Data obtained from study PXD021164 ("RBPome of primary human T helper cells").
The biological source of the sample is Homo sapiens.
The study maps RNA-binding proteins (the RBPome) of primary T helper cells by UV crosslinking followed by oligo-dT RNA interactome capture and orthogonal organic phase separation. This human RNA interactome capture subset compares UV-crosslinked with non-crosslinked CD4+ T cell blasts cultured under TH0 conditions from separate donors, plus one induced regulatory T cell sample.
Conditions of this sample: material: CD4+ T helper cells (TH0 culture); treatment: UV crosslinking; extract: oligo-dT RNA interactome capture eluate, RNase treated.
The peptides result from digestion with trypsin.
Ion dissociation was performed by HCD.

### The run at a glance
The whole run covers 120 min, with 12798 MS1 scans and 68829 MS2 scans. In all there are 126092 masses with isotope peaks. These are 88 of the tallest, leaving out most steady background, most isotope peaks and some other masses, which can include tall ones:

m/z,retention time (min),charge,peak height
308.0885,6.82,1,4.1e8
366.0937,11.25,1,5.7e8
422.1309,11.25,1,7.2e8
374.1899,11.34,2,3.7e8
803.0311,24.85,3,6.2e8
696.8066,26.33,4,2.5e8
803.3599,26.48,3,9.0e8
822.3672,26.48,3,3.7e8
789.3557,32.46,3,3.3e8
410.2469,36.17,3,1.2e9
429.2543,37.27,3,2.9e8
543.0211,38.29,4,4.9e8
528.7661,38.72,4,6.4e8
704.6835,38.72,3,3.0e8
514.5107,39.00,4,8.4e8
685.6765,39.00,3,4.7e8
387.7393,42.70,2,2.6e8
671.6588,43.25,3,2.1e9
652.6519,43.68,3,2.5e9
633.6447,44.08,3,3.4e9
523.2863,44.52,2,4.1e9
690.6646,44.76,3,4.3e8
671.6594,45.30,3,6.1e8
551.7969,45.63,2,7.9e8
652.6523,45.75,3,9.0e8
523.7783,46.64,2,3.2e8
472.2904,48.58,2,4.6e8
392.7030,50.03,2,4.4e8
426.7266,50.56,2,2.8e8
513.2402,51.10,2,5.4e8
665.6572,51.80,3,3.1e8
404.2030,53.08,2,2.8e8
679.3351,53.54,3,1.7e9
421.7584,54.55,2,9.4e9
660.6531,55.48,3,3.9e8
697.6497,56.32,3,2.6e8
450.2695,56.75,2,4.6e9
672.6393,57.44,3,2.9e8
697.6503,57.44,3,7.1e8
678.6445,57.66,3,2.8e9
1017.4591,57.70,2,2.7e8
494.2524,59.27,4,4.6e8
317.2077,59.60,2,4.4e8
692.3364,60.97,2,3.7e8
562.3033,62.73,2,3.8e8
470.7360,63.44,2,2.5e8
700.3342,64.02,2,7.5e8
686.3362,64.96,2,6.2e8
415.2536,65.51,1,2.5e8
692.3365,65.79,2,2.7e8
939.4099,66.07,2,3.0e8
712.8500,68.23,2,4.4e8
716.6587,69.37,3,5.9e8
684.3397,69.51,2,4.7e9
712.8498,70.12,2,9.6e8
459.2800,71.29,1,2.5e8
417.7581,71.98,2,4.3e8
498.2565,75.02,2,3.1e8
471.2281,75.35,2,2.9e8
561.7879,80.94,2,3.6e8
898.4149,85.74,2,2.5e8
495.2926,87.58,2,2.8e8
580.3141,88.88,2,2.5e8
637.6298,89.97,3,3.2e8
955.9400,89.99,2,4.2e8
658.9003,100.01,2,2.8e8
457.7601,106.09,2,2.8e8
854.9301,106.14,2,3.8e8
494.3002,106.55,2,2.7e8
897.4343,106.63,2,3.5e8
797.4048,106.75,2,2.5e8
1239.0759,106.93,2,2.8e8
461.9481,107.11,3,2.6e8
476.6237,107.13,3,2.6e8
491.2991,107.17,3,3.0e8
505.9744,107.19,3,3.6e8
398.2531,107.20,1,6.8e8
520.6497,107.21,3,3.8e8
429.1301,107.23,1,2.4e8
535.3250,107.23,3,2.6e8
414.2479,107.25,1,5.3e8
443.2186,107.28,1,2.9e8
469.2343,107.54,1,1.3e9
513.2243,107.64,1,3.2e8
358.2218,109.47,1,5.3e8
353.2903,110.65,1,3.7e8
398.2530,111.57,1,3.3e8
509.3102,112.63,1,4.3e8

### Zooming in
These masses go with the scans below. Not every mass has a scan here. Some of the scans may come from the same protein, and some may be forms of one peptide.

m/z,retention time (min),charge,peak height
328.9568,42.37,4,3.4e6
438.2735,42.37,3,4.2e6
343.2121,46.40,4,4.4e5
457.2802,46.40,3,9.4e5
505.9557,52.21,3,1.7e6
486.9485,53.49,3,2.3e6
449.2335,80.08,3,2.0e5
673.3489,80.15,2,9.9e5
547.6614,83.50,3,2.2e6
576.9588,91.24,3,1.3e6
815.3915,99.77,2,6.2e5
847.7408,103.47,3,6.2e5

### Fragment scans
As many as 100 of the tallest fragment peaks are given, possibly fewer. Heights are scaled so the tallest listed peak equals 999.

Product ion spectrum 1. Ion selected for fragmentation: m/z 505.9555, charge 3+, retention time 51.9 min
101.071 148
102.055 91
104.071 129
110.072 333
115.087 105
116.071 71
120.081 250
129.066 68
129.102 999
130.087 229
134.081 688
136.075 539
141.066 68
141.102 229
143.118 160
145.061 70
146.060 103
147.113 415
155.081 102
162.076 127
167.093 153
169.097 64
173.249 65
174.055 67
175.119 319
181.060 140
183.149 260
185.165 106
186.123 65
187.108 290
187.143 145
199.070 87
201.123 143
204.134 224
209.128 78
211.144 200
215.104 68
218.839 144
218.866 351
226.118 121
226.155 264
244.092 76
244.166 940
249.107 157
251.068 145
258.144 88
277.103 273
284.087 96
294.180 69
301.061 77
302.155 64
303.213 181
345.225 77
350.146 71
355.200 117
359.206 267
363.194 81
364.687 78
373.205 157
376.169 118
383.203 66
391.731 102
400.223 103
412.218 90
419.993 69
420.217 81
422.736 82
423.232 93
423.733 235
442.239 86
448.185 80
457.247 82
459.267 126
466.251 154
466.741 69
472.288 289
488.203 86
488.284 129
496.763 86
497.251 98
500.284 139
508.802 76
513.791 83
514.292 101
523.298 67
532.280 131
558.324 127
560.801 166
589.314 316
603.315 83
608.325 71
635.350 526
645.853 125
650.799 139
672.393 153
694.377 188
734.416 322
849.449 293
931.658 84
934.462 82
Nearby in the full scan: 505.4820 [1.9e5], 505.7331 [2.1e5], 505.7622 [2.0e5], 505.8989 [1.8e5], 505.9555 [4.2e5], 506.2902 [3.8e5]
Interpretation: KPLPDH(+57.02)VSIVEPK
Posterior probability: 55%
Next best: KPLPD(+57.02)HVSIVEPK 15%
Localization is not certain.
Source protein: Small ribosomal subunit protein uS3 (RPS3, P23396), if the peptide is right
Matched peaks for the first candidate:
102.055	Imm-E
110.072	Imm-H
129.102	y(1)-18
130.087	y(1)-17
147.113	y(1)
187.108	y(3)^2+
209.128	b(2)-17
226.155	b(2)
244.166	y(2)
355.200	y(3)-18
364.687	b(6)-17^2+
373.205	y(3)
422.736	b(7)^2+
457.247	b(8)-18^2+
466.251	b(8)^2+
500.284	prec-17^3+
513.791	b(9)-18^2+
514.292	b(9)-18^2+ isotope
532.280	y(9)-17^2+
589.314	y(10)^2+
645.853	y(11)^2+
672.393	y(6)
694.377	y(12)^2+

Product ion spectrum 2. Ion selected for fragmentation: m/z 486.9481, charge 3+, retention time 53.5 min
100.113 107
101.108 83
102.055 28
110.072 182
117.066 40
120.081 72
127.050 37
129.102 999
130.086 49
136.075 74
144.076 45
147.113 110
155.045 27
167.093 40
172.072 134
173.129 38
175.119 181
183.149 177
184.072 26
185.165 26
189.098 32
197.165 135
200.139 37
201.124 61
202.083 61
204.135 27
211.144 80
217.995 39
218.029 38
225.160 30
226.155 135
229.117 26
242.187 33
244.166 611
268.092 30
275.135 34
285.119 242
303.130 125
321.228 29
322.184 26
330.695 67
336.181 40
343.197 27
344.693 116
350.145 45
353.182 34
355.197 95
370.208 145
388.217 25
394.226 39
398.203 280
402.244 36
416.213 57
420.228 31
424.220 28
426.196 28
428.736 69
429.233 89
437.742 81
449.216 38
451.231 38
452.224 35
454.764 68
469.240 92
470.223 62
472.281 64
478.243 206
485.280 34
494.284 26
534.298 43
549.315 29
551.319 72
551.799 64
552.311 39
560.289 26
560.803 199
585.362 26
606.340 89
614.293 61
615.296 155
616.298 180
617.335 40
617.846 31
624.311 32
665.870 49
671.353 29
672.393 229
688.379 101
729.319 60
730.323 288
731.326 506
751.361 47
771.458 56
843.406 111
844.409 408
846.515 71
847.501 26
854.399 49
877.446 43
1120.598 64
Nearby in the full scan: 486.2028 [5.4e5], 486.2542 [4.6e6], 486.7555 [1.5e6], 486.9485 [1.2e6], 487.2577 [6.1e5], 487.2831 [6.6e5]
Interpretation: KPLPDHVSIVEPK
Posterior probability: 99%
Source protein: Small ribosomal subunit protein uS3 (RPS3, P23396)
Matched peaks:
101.108	a(1)
102.055	Imm-E
110.072	Imm-H
129.102	y(1)-18
130.086	y(1)-17
147.113	y(1)
226.155	b(2)
244.166	y(2)
321.228	b(3)-18
336.181	b(6)-17^2+
344.693	b(6)^2+
350.145	int PDH
355.197	y(3)-18
394.226	b(7)^2+
428.736	b(8)-18^2+
429.233	b(8)-17^2+
437.742	b(8)^2+
449.216	int PDHV
454.764	y(8)^2+
472.281	y(4)
485.280	b(9)-18^2+
494.284	b(9)^2+
534.298	b(5)-17
551.319	b(5)
551.799	y(10)-18^2+
560.803	y(10)^2+
585.362	y(5)
665.870	y(12)^2+
671.353	b(6)-17
672.393	y(6)
688.379	b(6)
771.458	y(7)
1120.598	y(10)

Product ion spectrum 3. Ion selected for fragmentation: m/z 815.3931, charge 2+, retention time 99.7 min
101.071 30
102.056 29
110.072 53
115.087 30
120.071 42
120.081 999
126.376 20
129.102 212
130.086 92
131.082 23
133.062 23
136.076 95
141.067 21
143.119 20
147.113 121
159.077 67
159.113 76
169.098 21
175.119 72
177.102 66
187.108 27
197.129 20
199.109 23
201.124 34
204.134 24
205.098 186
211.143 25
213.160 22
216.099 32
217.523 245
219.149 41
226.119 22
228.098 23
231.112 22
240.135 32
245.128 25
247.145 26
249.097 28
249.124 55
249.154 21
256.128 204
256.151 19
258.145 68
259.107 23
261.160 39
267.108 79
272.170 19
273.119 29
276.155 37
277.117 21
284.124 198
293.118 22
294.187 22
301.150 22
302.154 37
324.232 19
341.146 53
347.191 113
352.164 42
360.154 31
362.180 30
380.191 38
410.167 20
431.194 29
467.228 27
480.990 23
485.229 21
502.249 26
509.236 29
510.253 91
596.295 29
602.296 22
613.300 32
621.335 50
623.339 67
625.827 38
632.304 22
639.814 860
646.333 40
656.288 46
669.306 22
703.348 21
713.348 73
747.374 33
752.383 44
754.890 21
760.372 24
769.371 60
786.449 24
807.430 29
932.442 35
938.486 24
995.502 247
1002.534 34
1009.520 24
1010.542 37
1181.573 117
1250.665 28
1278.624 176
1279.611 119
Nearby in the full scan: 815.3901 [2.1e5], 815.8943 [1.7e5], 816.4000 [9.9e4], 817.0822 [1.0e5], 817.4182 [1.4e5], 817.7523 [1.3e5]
Interpretation: FGFPE(+57.02)GSVELYAEK
Posterior probability: 90%
Source protein: Small ribosomal subunit protein uS3 (RPS3, P23396)
Matched peaks:
102.056	Imm-E
120.081	Imm-F
129.102	y(1)-18
130.086	y(1)-17
136.076	Imm-Y
147.113	y(1)
159.113	int SV-28
169.098	int SV-18
177.102	a(2)
187.108	int SV
205.098	b(2)
245.128	int FP
256.128	int PE(+57.02)-28
258.145	y(2)-18
276.155	y(2)
284.124	int PE(+57.02)
341.146	int PE(+57.02)G
347.191	y(3)
352.164	b(3)
431.194	int FPE(+57.02)
510.253	y(4)
623.339	y(5)
639.814	y(11)^2+
656.288	int PE(+57.02)GSVE
713.348	y(12)^2+
752.383	y(6)
938.486	y(8)
995.502	y(9)
1181.573	y(10)
1278.624	y(11)

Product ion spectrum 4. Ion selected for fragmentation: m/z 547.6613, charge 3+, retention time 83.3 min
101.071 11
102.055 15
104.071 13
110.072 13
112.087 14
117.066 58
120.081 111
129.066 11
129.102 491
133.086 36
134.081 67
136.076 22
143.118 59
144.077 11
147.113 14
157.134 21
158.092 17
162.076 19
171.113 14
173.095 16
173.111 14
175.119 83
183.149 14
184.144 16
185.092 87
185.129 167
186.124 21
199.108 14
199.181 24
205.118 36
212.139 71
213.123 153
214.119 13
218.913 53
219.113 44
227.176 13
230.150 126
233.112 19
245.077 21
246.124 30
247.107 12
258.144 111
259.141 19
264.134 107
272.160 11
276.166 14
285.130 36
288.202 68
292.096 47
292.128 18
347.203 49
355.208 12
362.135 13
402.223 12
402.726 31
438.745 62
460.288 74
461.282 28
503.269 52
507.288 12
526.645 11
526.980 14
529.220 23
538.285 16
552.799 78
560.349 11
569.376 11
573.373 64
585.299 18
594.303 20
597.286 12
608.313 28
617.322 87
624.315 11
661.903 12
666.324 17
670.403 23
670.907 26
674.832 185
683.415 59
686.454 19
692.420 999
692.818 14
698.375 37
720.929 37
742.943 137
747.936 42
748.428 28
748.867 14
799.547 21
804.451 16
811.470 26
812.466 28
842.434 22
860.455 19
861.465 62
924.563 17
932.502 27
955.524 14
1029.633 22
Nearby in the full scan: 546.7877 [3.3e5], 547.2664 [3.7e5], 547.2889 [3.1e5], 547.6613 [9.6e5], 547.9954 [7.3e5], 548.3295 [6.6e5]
Interpretation: (+57.02)-VTPTRTEIIILATR
Posterior probability: 90%
Source protein: Small ribosomal subunit protein uS3 (RPS3, P23396)
Matched peaks:
102.055	Imm-E
112.087	Imm-R-17
129.102	a(1)
157.134	int LA-28
158.092	y(1)-17
171.113	int TP-28
175.119	y(1)
185.129	int LA
199.108	int TP
199.181	int II-28
227.176	int II
230.150	a(2)
258.144	b(2)
259.141	y(2)-17
276.166	y(2)
347.203	y(3)
355.208	int PTR
460.288	y(4)
573.373	y(5)
585.299	int PTRTE
683.415	b(12)^2+
686.454	y(6)
692.420	y(12)^2+
742.943	y(13)^2+
799.547	y(7)
842.434	b(7)
955.524	b(8)
1029.633	y(9)

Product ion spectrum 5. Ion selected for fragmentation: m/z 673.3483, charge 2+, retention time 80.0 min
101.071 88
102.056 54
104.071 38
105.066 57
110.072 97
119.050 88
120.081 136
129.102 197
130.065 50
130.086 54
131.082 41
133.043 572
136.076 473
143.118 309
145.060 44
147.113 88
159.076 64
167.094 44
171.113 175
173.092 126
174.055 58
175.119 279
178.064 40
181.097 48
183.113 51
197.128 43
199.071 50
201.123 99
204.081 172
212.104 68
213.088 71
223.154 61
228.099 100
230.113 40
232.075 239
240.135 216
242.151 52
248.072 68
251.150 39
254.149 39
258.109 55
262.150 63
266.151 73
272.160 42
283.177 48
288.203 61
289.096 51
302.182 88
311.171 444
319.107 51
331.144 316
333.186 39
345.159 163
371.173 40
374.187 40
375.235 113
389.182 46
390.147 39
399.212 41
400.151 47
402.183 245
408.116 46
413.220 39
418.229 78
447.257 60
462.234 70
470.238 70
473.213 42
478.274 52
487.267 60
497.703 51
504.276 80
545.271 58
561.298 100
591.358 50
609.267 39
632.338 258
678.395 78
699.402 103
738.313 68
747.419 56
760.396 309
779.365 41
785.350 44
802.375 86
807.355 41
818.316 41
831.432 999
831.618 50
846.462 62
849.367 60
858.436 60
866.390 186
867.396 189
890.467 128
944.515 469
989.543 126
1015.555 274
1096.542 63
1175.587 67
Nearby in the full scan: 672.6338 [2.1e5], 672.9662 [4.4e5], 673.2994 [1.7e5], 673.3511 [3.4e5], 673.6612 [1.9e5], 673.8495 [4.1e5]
Interpretation: GLC(+57.02)AIAQAE(+57.02)SLR
Posterior probability: 75%
Source protein: Small ribosomal subunit protein uS3 (RPS3, P23396), if the peptide is right
Matched peaks:
101.071	Imm-Q
133.043	Imm-C(cam)
143.118	a(2)
171.113	b(2)
175.119	y(1)
288.203	y(2)
331.144	b(3)
345.159	int LC(+57.02)A
374.187	a(4)
375.235	y(3)
402.183	b(4)
561.298	y(4)
632.338	y(5)
760.396	y(6)
831.432	y(7)
944.515	y(8)
1015.555	y(9)
1175.587	y(10)

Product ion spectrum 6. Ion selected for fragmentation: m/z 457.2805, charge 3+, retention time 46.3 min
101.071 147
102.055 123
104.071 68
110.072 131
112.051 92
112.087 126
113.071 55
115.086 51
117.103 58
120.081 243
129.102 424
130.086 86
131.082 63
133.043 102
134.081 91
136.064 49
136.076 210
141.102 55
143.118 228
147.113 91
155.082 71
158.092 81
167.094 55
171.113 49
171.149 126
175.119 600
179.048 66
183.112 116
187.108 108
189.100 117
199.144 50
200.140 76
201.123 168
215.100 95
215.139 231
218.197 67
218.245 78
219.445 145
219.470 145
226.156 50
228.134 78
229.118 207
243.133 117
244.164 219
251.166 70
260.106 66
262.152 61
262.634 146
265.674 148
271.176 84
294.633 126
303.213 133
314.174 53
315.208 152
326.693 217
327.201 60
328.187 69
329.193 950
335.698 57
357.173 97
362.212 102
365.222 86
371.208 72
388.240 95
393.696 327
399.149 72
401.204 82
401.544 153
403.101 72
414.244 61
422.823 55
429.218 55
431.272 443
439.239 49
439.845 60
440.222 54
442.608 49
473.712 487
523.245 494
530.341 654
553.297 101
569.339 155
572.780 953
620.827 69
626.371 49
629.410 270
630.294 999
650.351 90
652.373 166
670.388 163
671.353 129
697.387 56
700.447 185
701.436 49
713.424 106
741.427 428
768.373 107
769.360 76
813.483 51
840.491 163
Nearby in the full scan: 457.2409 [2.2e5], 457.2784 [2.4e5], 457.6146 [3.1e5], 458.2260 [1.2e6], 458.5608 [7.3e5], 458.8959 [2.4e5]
Interpretation: IRE(+57.02)LTAVVQKR
Posterior probability: 50%
Next best: (+57.02)-IRELTAVVQKR 25%
Localization is not certain.
Source protein: Small ribosomal subunit protein uS3 (RPS3, P23396), if the peptide is right
Matched peaks for the first candidate:
101.071	Imm-Q
112.087	Imm-R-17
158.092	y(1)-17
175.119	y(1)
265.674	y(4)^2+
303.213	y(2)
315.208	y(5)^2+
326.693	b(5)-18^2+
327.201	int VVQ
335.698	b(5)^2+
362.212	b(6)-18^2+
401.204	int E(+57.02)LT
414.244	y(3)-17
431.272	y(3)
530.341	y(4)
569.339	b(4)
629.410	y(5)
652.373	b(5)-18
670.388	b(5)
700.447	y(6)
741.427	b(6)
840.491	b(7)

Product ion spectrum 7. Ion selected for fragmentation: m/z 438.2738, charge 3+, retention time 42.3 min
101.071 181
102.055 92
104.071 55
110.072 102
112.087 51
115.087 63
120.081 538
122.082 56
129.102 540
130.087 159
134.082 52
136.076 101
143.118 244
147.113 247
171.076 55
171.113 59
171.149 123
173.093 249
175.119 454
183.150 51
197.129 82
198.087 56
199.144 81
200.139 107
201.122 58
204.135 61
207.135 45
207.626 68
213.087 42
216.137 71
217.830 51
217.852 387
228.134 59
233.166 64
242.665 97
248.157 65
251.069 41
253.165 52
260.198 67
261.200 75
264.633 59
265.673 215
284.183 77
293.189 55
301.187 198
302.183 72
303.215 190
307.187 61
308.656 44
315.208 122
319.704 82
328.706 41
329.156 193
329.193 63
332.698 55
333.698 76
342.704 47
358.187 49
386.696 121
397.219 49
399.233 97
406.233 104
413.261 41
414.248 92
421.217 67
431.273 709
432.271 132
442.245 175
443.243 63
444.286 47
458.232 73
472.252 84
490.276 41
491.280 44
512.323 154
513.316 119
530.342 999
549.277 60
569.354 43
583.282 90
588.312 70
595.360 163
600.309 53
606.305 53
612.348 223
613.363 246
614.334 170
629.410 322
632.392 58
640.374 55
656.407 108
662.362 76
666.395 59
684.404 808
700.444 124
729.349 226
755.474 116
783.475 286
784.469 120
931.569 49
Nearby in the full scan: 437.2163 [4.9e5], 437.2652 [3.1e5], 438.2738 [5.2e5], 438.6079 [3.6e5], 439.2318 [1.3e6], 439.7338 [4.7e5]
Interpretation: IRELTAVVQKR
Posterior probability: 99%
Source protein: Small ribosomal subunit protein uS3 (RPS3, P23396)
Matched peaks:
101.071	Imm-Q
102.055	Imm-E
112.087	Imm-R-17
143.118	int AV-28
171.113	int AV
171.149	int VV-28
173.093	int TA
175.119	y(1)
199.144	int VV
200.139	int VQ-28
207.626	y(3)-17^2+
216.137	y(3)^2+
228.134	int VQ
253.165	b(2)-17
265.673	y(4)^2+
303.215	y(2)
307.187	b(5)^2+
315.208	y(5)^2+
333.698	b(6)-18^2+
342.704	b(6)^2+
399.233	b(3)
413.261	y(3)-18
414.248	y(3)-17
431.273	y(3)
432.271	prec-18^3+
512.323	b(4)
513.316	y(4)-17
530.342	y(4)
595.360	b(5)-18
613.363	b(5)
629.410	y(5)
656.407	a(6)
666.395	b(6)-18
684.404	b(6)
700.444	y(6)
755.474	a(7)
783.475	b(7)
784.469	y(7)-17

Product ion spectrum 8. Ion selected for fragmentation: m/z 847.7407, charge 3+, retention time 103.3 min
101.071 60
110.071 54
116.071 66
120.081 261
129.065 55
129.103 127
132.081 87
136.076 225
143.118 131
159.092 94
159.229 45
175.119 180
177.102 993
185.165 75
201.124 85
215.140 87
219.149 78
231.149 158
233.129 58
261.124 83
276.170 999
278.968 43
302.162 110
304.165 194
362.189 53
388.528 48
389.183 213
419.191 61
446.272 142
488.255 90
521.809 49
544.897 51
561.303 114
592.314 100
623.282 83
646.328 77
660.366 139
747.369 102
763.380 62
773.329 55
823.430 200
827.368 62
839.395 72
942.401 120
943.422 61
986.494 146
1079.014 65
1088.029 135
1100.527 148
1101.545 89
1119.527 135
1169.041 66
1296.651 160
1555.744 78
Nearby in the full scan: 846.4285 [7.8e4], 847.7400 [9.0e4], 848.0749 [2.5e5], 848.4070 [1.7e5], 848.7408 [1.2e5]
Interpretation: (+57.02)-FVDGLM(+15.99)IHSGDPVNYYVDTAVR
Posterior probability: 80%
Source protein: Small ribosomal subunit protein uS3 (RPS3, P23396), if the peptide is right
Matched peaks:
110.071	Imm-H
120.081	Imm-F
136.076	Imm-Y
175.119	y(1)
177.102	a(1)
276.170	a(2)
304.165	b(2)
419.191	b(3)
446.272	y(4)
561.303	y(5)
623.282	b(11)^2+
660.366	y(6)
823.430	y(7)
986.494	b(8)
1100.527	y(9)
1119.527	y(20)^2+
1169.041	y(21)^2+
1296.651	y(11)
1555.744	b(14)

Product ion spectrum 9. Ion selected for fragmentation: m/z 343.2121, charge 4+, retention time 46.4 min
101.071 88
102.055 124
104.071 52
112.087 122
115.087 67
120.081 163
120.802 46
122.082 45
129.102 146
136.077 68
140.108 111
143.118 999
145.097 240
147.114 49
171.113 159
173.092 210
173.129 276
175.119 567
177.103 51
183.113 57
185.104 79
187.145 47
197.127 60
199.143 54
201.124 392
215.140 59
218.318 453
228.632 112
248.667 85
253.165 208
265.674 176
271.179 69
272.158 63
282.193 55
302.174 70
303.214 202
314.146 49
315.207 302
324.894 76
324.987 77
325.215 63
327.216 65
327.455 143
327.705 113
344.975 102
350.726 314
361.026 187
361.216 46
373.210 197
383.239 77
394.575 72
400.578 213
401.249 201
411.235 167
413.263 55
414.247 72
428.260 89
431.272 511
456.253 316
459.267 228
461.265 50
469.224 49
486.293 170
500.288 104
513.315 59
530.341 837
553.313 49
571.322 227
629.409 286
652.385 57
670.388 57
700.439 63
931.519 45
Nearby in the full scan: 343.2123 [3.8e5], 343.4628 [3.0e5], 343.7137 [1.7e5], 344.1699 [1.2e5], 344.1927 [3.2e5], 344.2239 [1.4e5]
Interpretation: (+57.02)-IRELTAVVQKR
Posterior probability: 45%
Next best: IRE(+57.02)LTAVVQKR 40%
Localization is not certain.
Source protein: Small ribosomal subunit protein uS3 (RPS3, P23396)
Matched peaks for the first candidate:
101.071	Imm-Q
102.055	Imm-E
112.087	Imm-R-17
143.118	a(1)
145.097	int TA-28
171.113	b(1)
173.092	int TA
175.119	y(1)
187.145	int LT-28
197.127	int LT-18
199.143	int VV
215.140	int LT
228.632	b(3)^2+
265.674	y(4)^2+
272.158	int TAV
303.214	y(2)
315.207	y(5)^2+
327.216	b(2)
350.726	y(6)^2+
400.578	y(10)^3+
401.249	y(7)^2+
413.263	y(3)-18
414.247	y(3)-17
428.260	a(3)
431.272	y(3)
456.253	b(3)
513.315	y(4)-17
530.341	y(4)
629.409	y(5)
670.388	b(5)
700.439	y(6)

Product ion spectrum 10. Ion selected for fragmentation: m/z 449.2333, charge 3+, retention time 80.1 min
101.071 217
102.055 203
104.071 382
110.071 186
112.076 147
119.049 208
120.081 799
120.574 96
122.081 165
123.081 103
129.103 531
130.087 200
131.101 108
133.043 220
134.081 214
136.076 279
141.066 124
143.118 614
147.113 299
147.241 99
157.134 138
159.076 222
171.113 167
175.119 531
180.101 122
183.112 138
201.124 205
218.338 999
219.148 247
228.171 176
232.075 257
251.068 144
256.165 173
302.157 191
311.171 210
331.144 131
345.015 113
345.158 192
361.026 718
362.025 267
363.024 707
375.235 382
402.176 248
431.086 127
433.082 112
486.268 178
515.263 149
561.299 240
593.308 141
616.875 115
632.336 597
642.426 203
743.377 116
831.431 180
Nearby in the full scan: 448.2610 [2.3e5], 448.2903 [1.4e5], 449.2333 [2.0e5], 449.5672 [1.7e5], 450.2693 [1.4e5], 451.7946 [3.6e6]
Interpretation: GLC(+57.02)AIAQAE(+57.02)SLR
Posterior probability: 90%
Source protein: Small ribosomal subunit protein uS3 (RPS3, P23396)
Matched peaks:
101.071	Imm-Q
133.043	Imm-C(cam)
143.118	a(2)
171.113	b(2)
175.119	y(1)
256.165	int AIA
331.144	b(3)
345.158	int LC(+57.02)A
375.235	y(3)
402.176	b(4)
515.263	b(5)
561.299	y(4)
632.336	y(5)
831.431	y(7)

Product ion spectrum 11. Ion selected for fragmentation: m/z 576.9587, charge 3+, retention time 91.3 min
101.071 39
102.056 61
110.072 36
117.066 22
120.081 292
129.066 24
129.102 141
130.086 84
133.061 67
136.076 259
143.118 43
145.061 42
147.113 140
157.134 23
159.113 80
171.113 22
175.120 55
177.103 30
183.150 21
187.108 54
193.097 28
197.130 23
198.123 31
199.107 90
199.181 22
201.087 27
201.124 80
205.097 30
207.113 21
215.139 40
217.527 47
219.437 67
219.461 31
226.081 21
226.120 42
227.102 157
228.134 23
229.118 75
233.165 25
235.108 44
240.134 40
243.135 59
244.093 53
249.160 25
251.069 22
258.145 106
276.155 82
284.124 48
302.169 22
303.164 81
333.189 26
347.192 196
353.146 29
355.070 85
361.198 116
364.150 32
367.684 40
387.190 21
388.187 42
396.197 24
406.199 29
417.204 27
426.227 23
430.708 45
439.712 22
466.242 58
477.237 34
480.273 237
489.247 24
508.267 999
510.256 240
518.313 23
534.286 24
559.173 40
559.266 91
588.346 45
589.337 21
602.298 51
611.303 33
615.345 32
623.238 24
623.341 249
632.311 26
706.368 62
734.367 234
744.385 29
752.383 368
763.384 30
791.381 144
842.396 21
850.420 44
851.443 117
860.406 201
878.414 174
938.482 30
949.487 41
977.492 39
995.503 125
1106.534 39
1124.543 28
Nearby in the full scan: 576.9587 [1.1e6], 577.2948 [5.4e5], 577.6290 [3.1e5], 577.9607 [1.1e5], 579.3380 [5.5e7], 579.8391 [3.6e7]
Against scan 3, the neutral mass is about 99.08 Da heavier. The peaks in common include scan 3's y(1), y(2), y(3), y(4), y(5), y(6), y(8) and y(9).
Interpretation: RFGFPEGSVELYAEK
Posterior probability: 99%
Source protein: Small ribosomal subunit protein uS3 (RPS3, P23396)
Matched peaks:
102.056	Imm-E
117.066	int GS-28
120.081	Imm-F
129.102	y(1)-18
130.086	y(1)-17
136.076	Imm-Y
145.061	int GS
147.113	y(1)
159.113	int SV-28
177.103	int FG-28
187.108	int SV
199.107	int PE-28
201.087	int AE
201.124	int VE-28
205.097	int FG
207.113	int YA-28
215.139	int EL-28
227.102	int PE
229.118	int VE
235.108	int YA
243.135	int EL
258.145	y(2)-18
276.155	y(2)
284.124	int PEG
303.164	b(5)^2+
347.192	y(3)
361.198	b(3)
364.150	int YAE
367.684	b(6)^2+
387.190	b(7)-18^2+
388.187	int ELY-18
396.197	b(7)^2+
406.199	int ELY
426.227	y(7)^2+
430.708	b(8)-18^2+
439.712	b(8)^2+
477.237	int ELYA
480.273	a(4)
489.247	b(9)^2+
508.267	b(4)
510.256	y(4)
602.298	y(11)-18^2+
611.303	y(11)^2+
623.341	y(5)
706.368	a(6)
734.367	b(6)
752.383	y(6)
763.384	a(7)
791.381	b(7)
850.420	a(8)
851.443	y(7)
860.406	b(8)-18
878.414	b(8)
938.482	y(8)
949.487	a(9)
977.492	b(9)
995.503	y(9)
1106.534	b(10)
1124.543	y(10)

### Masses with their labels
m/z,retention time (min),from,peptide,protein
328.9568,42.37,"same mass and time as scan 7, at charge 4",IRELTAVVQKR,RPS3
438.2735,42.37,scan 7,IRELTAVVQKR,RPS3
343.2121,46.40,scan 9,(+57.02)-IRELTAVVQKR (site uncertain),RPS3
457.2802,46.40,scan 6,IRE(+57.02)LTAVVQKR (uncertain),"RPS3, if the peptide is right"
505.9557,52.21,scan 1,KPLPDH(+57.02)VSIVEPK (uncertain),"RPS3, if the peptide is right"
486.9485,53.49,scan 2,KPLPDHVSIVEPK,RPS3
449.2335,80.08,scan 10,GLC(+57.02)AIAQAE(+57.02)SLR,RPS3
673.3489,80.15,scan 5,GLC(+57.02)AIAQAE(+57.02)SLR (uncertain),"RPS3, if the peptide is right"
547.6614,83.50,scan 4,(+57.02)-VTPTRTEIIILATR,RPS3
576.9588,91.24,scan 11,RFGFPEGSVELYAEK,RPS3
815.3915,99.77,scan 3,FGFPE(+57.02)GSVELYAEK,RPS3
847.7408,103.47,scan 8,(+57.02)-FVDGLM(+15.99)IHSGDPVNYYVDTAVR (uncertain),"RPS3, if the peptide is right"

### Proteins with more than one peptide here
- Scans 2, 3, 4, 7, 9, 10 and 11: 6 peptides of Small ribosomal subunit protein uS3 (RPS3, P23396). These scans cover residues 41-54, 66-90, 95-106 and 202-214 of its 243 residues. Scans 1, 5, 6 and 8 may belong here too.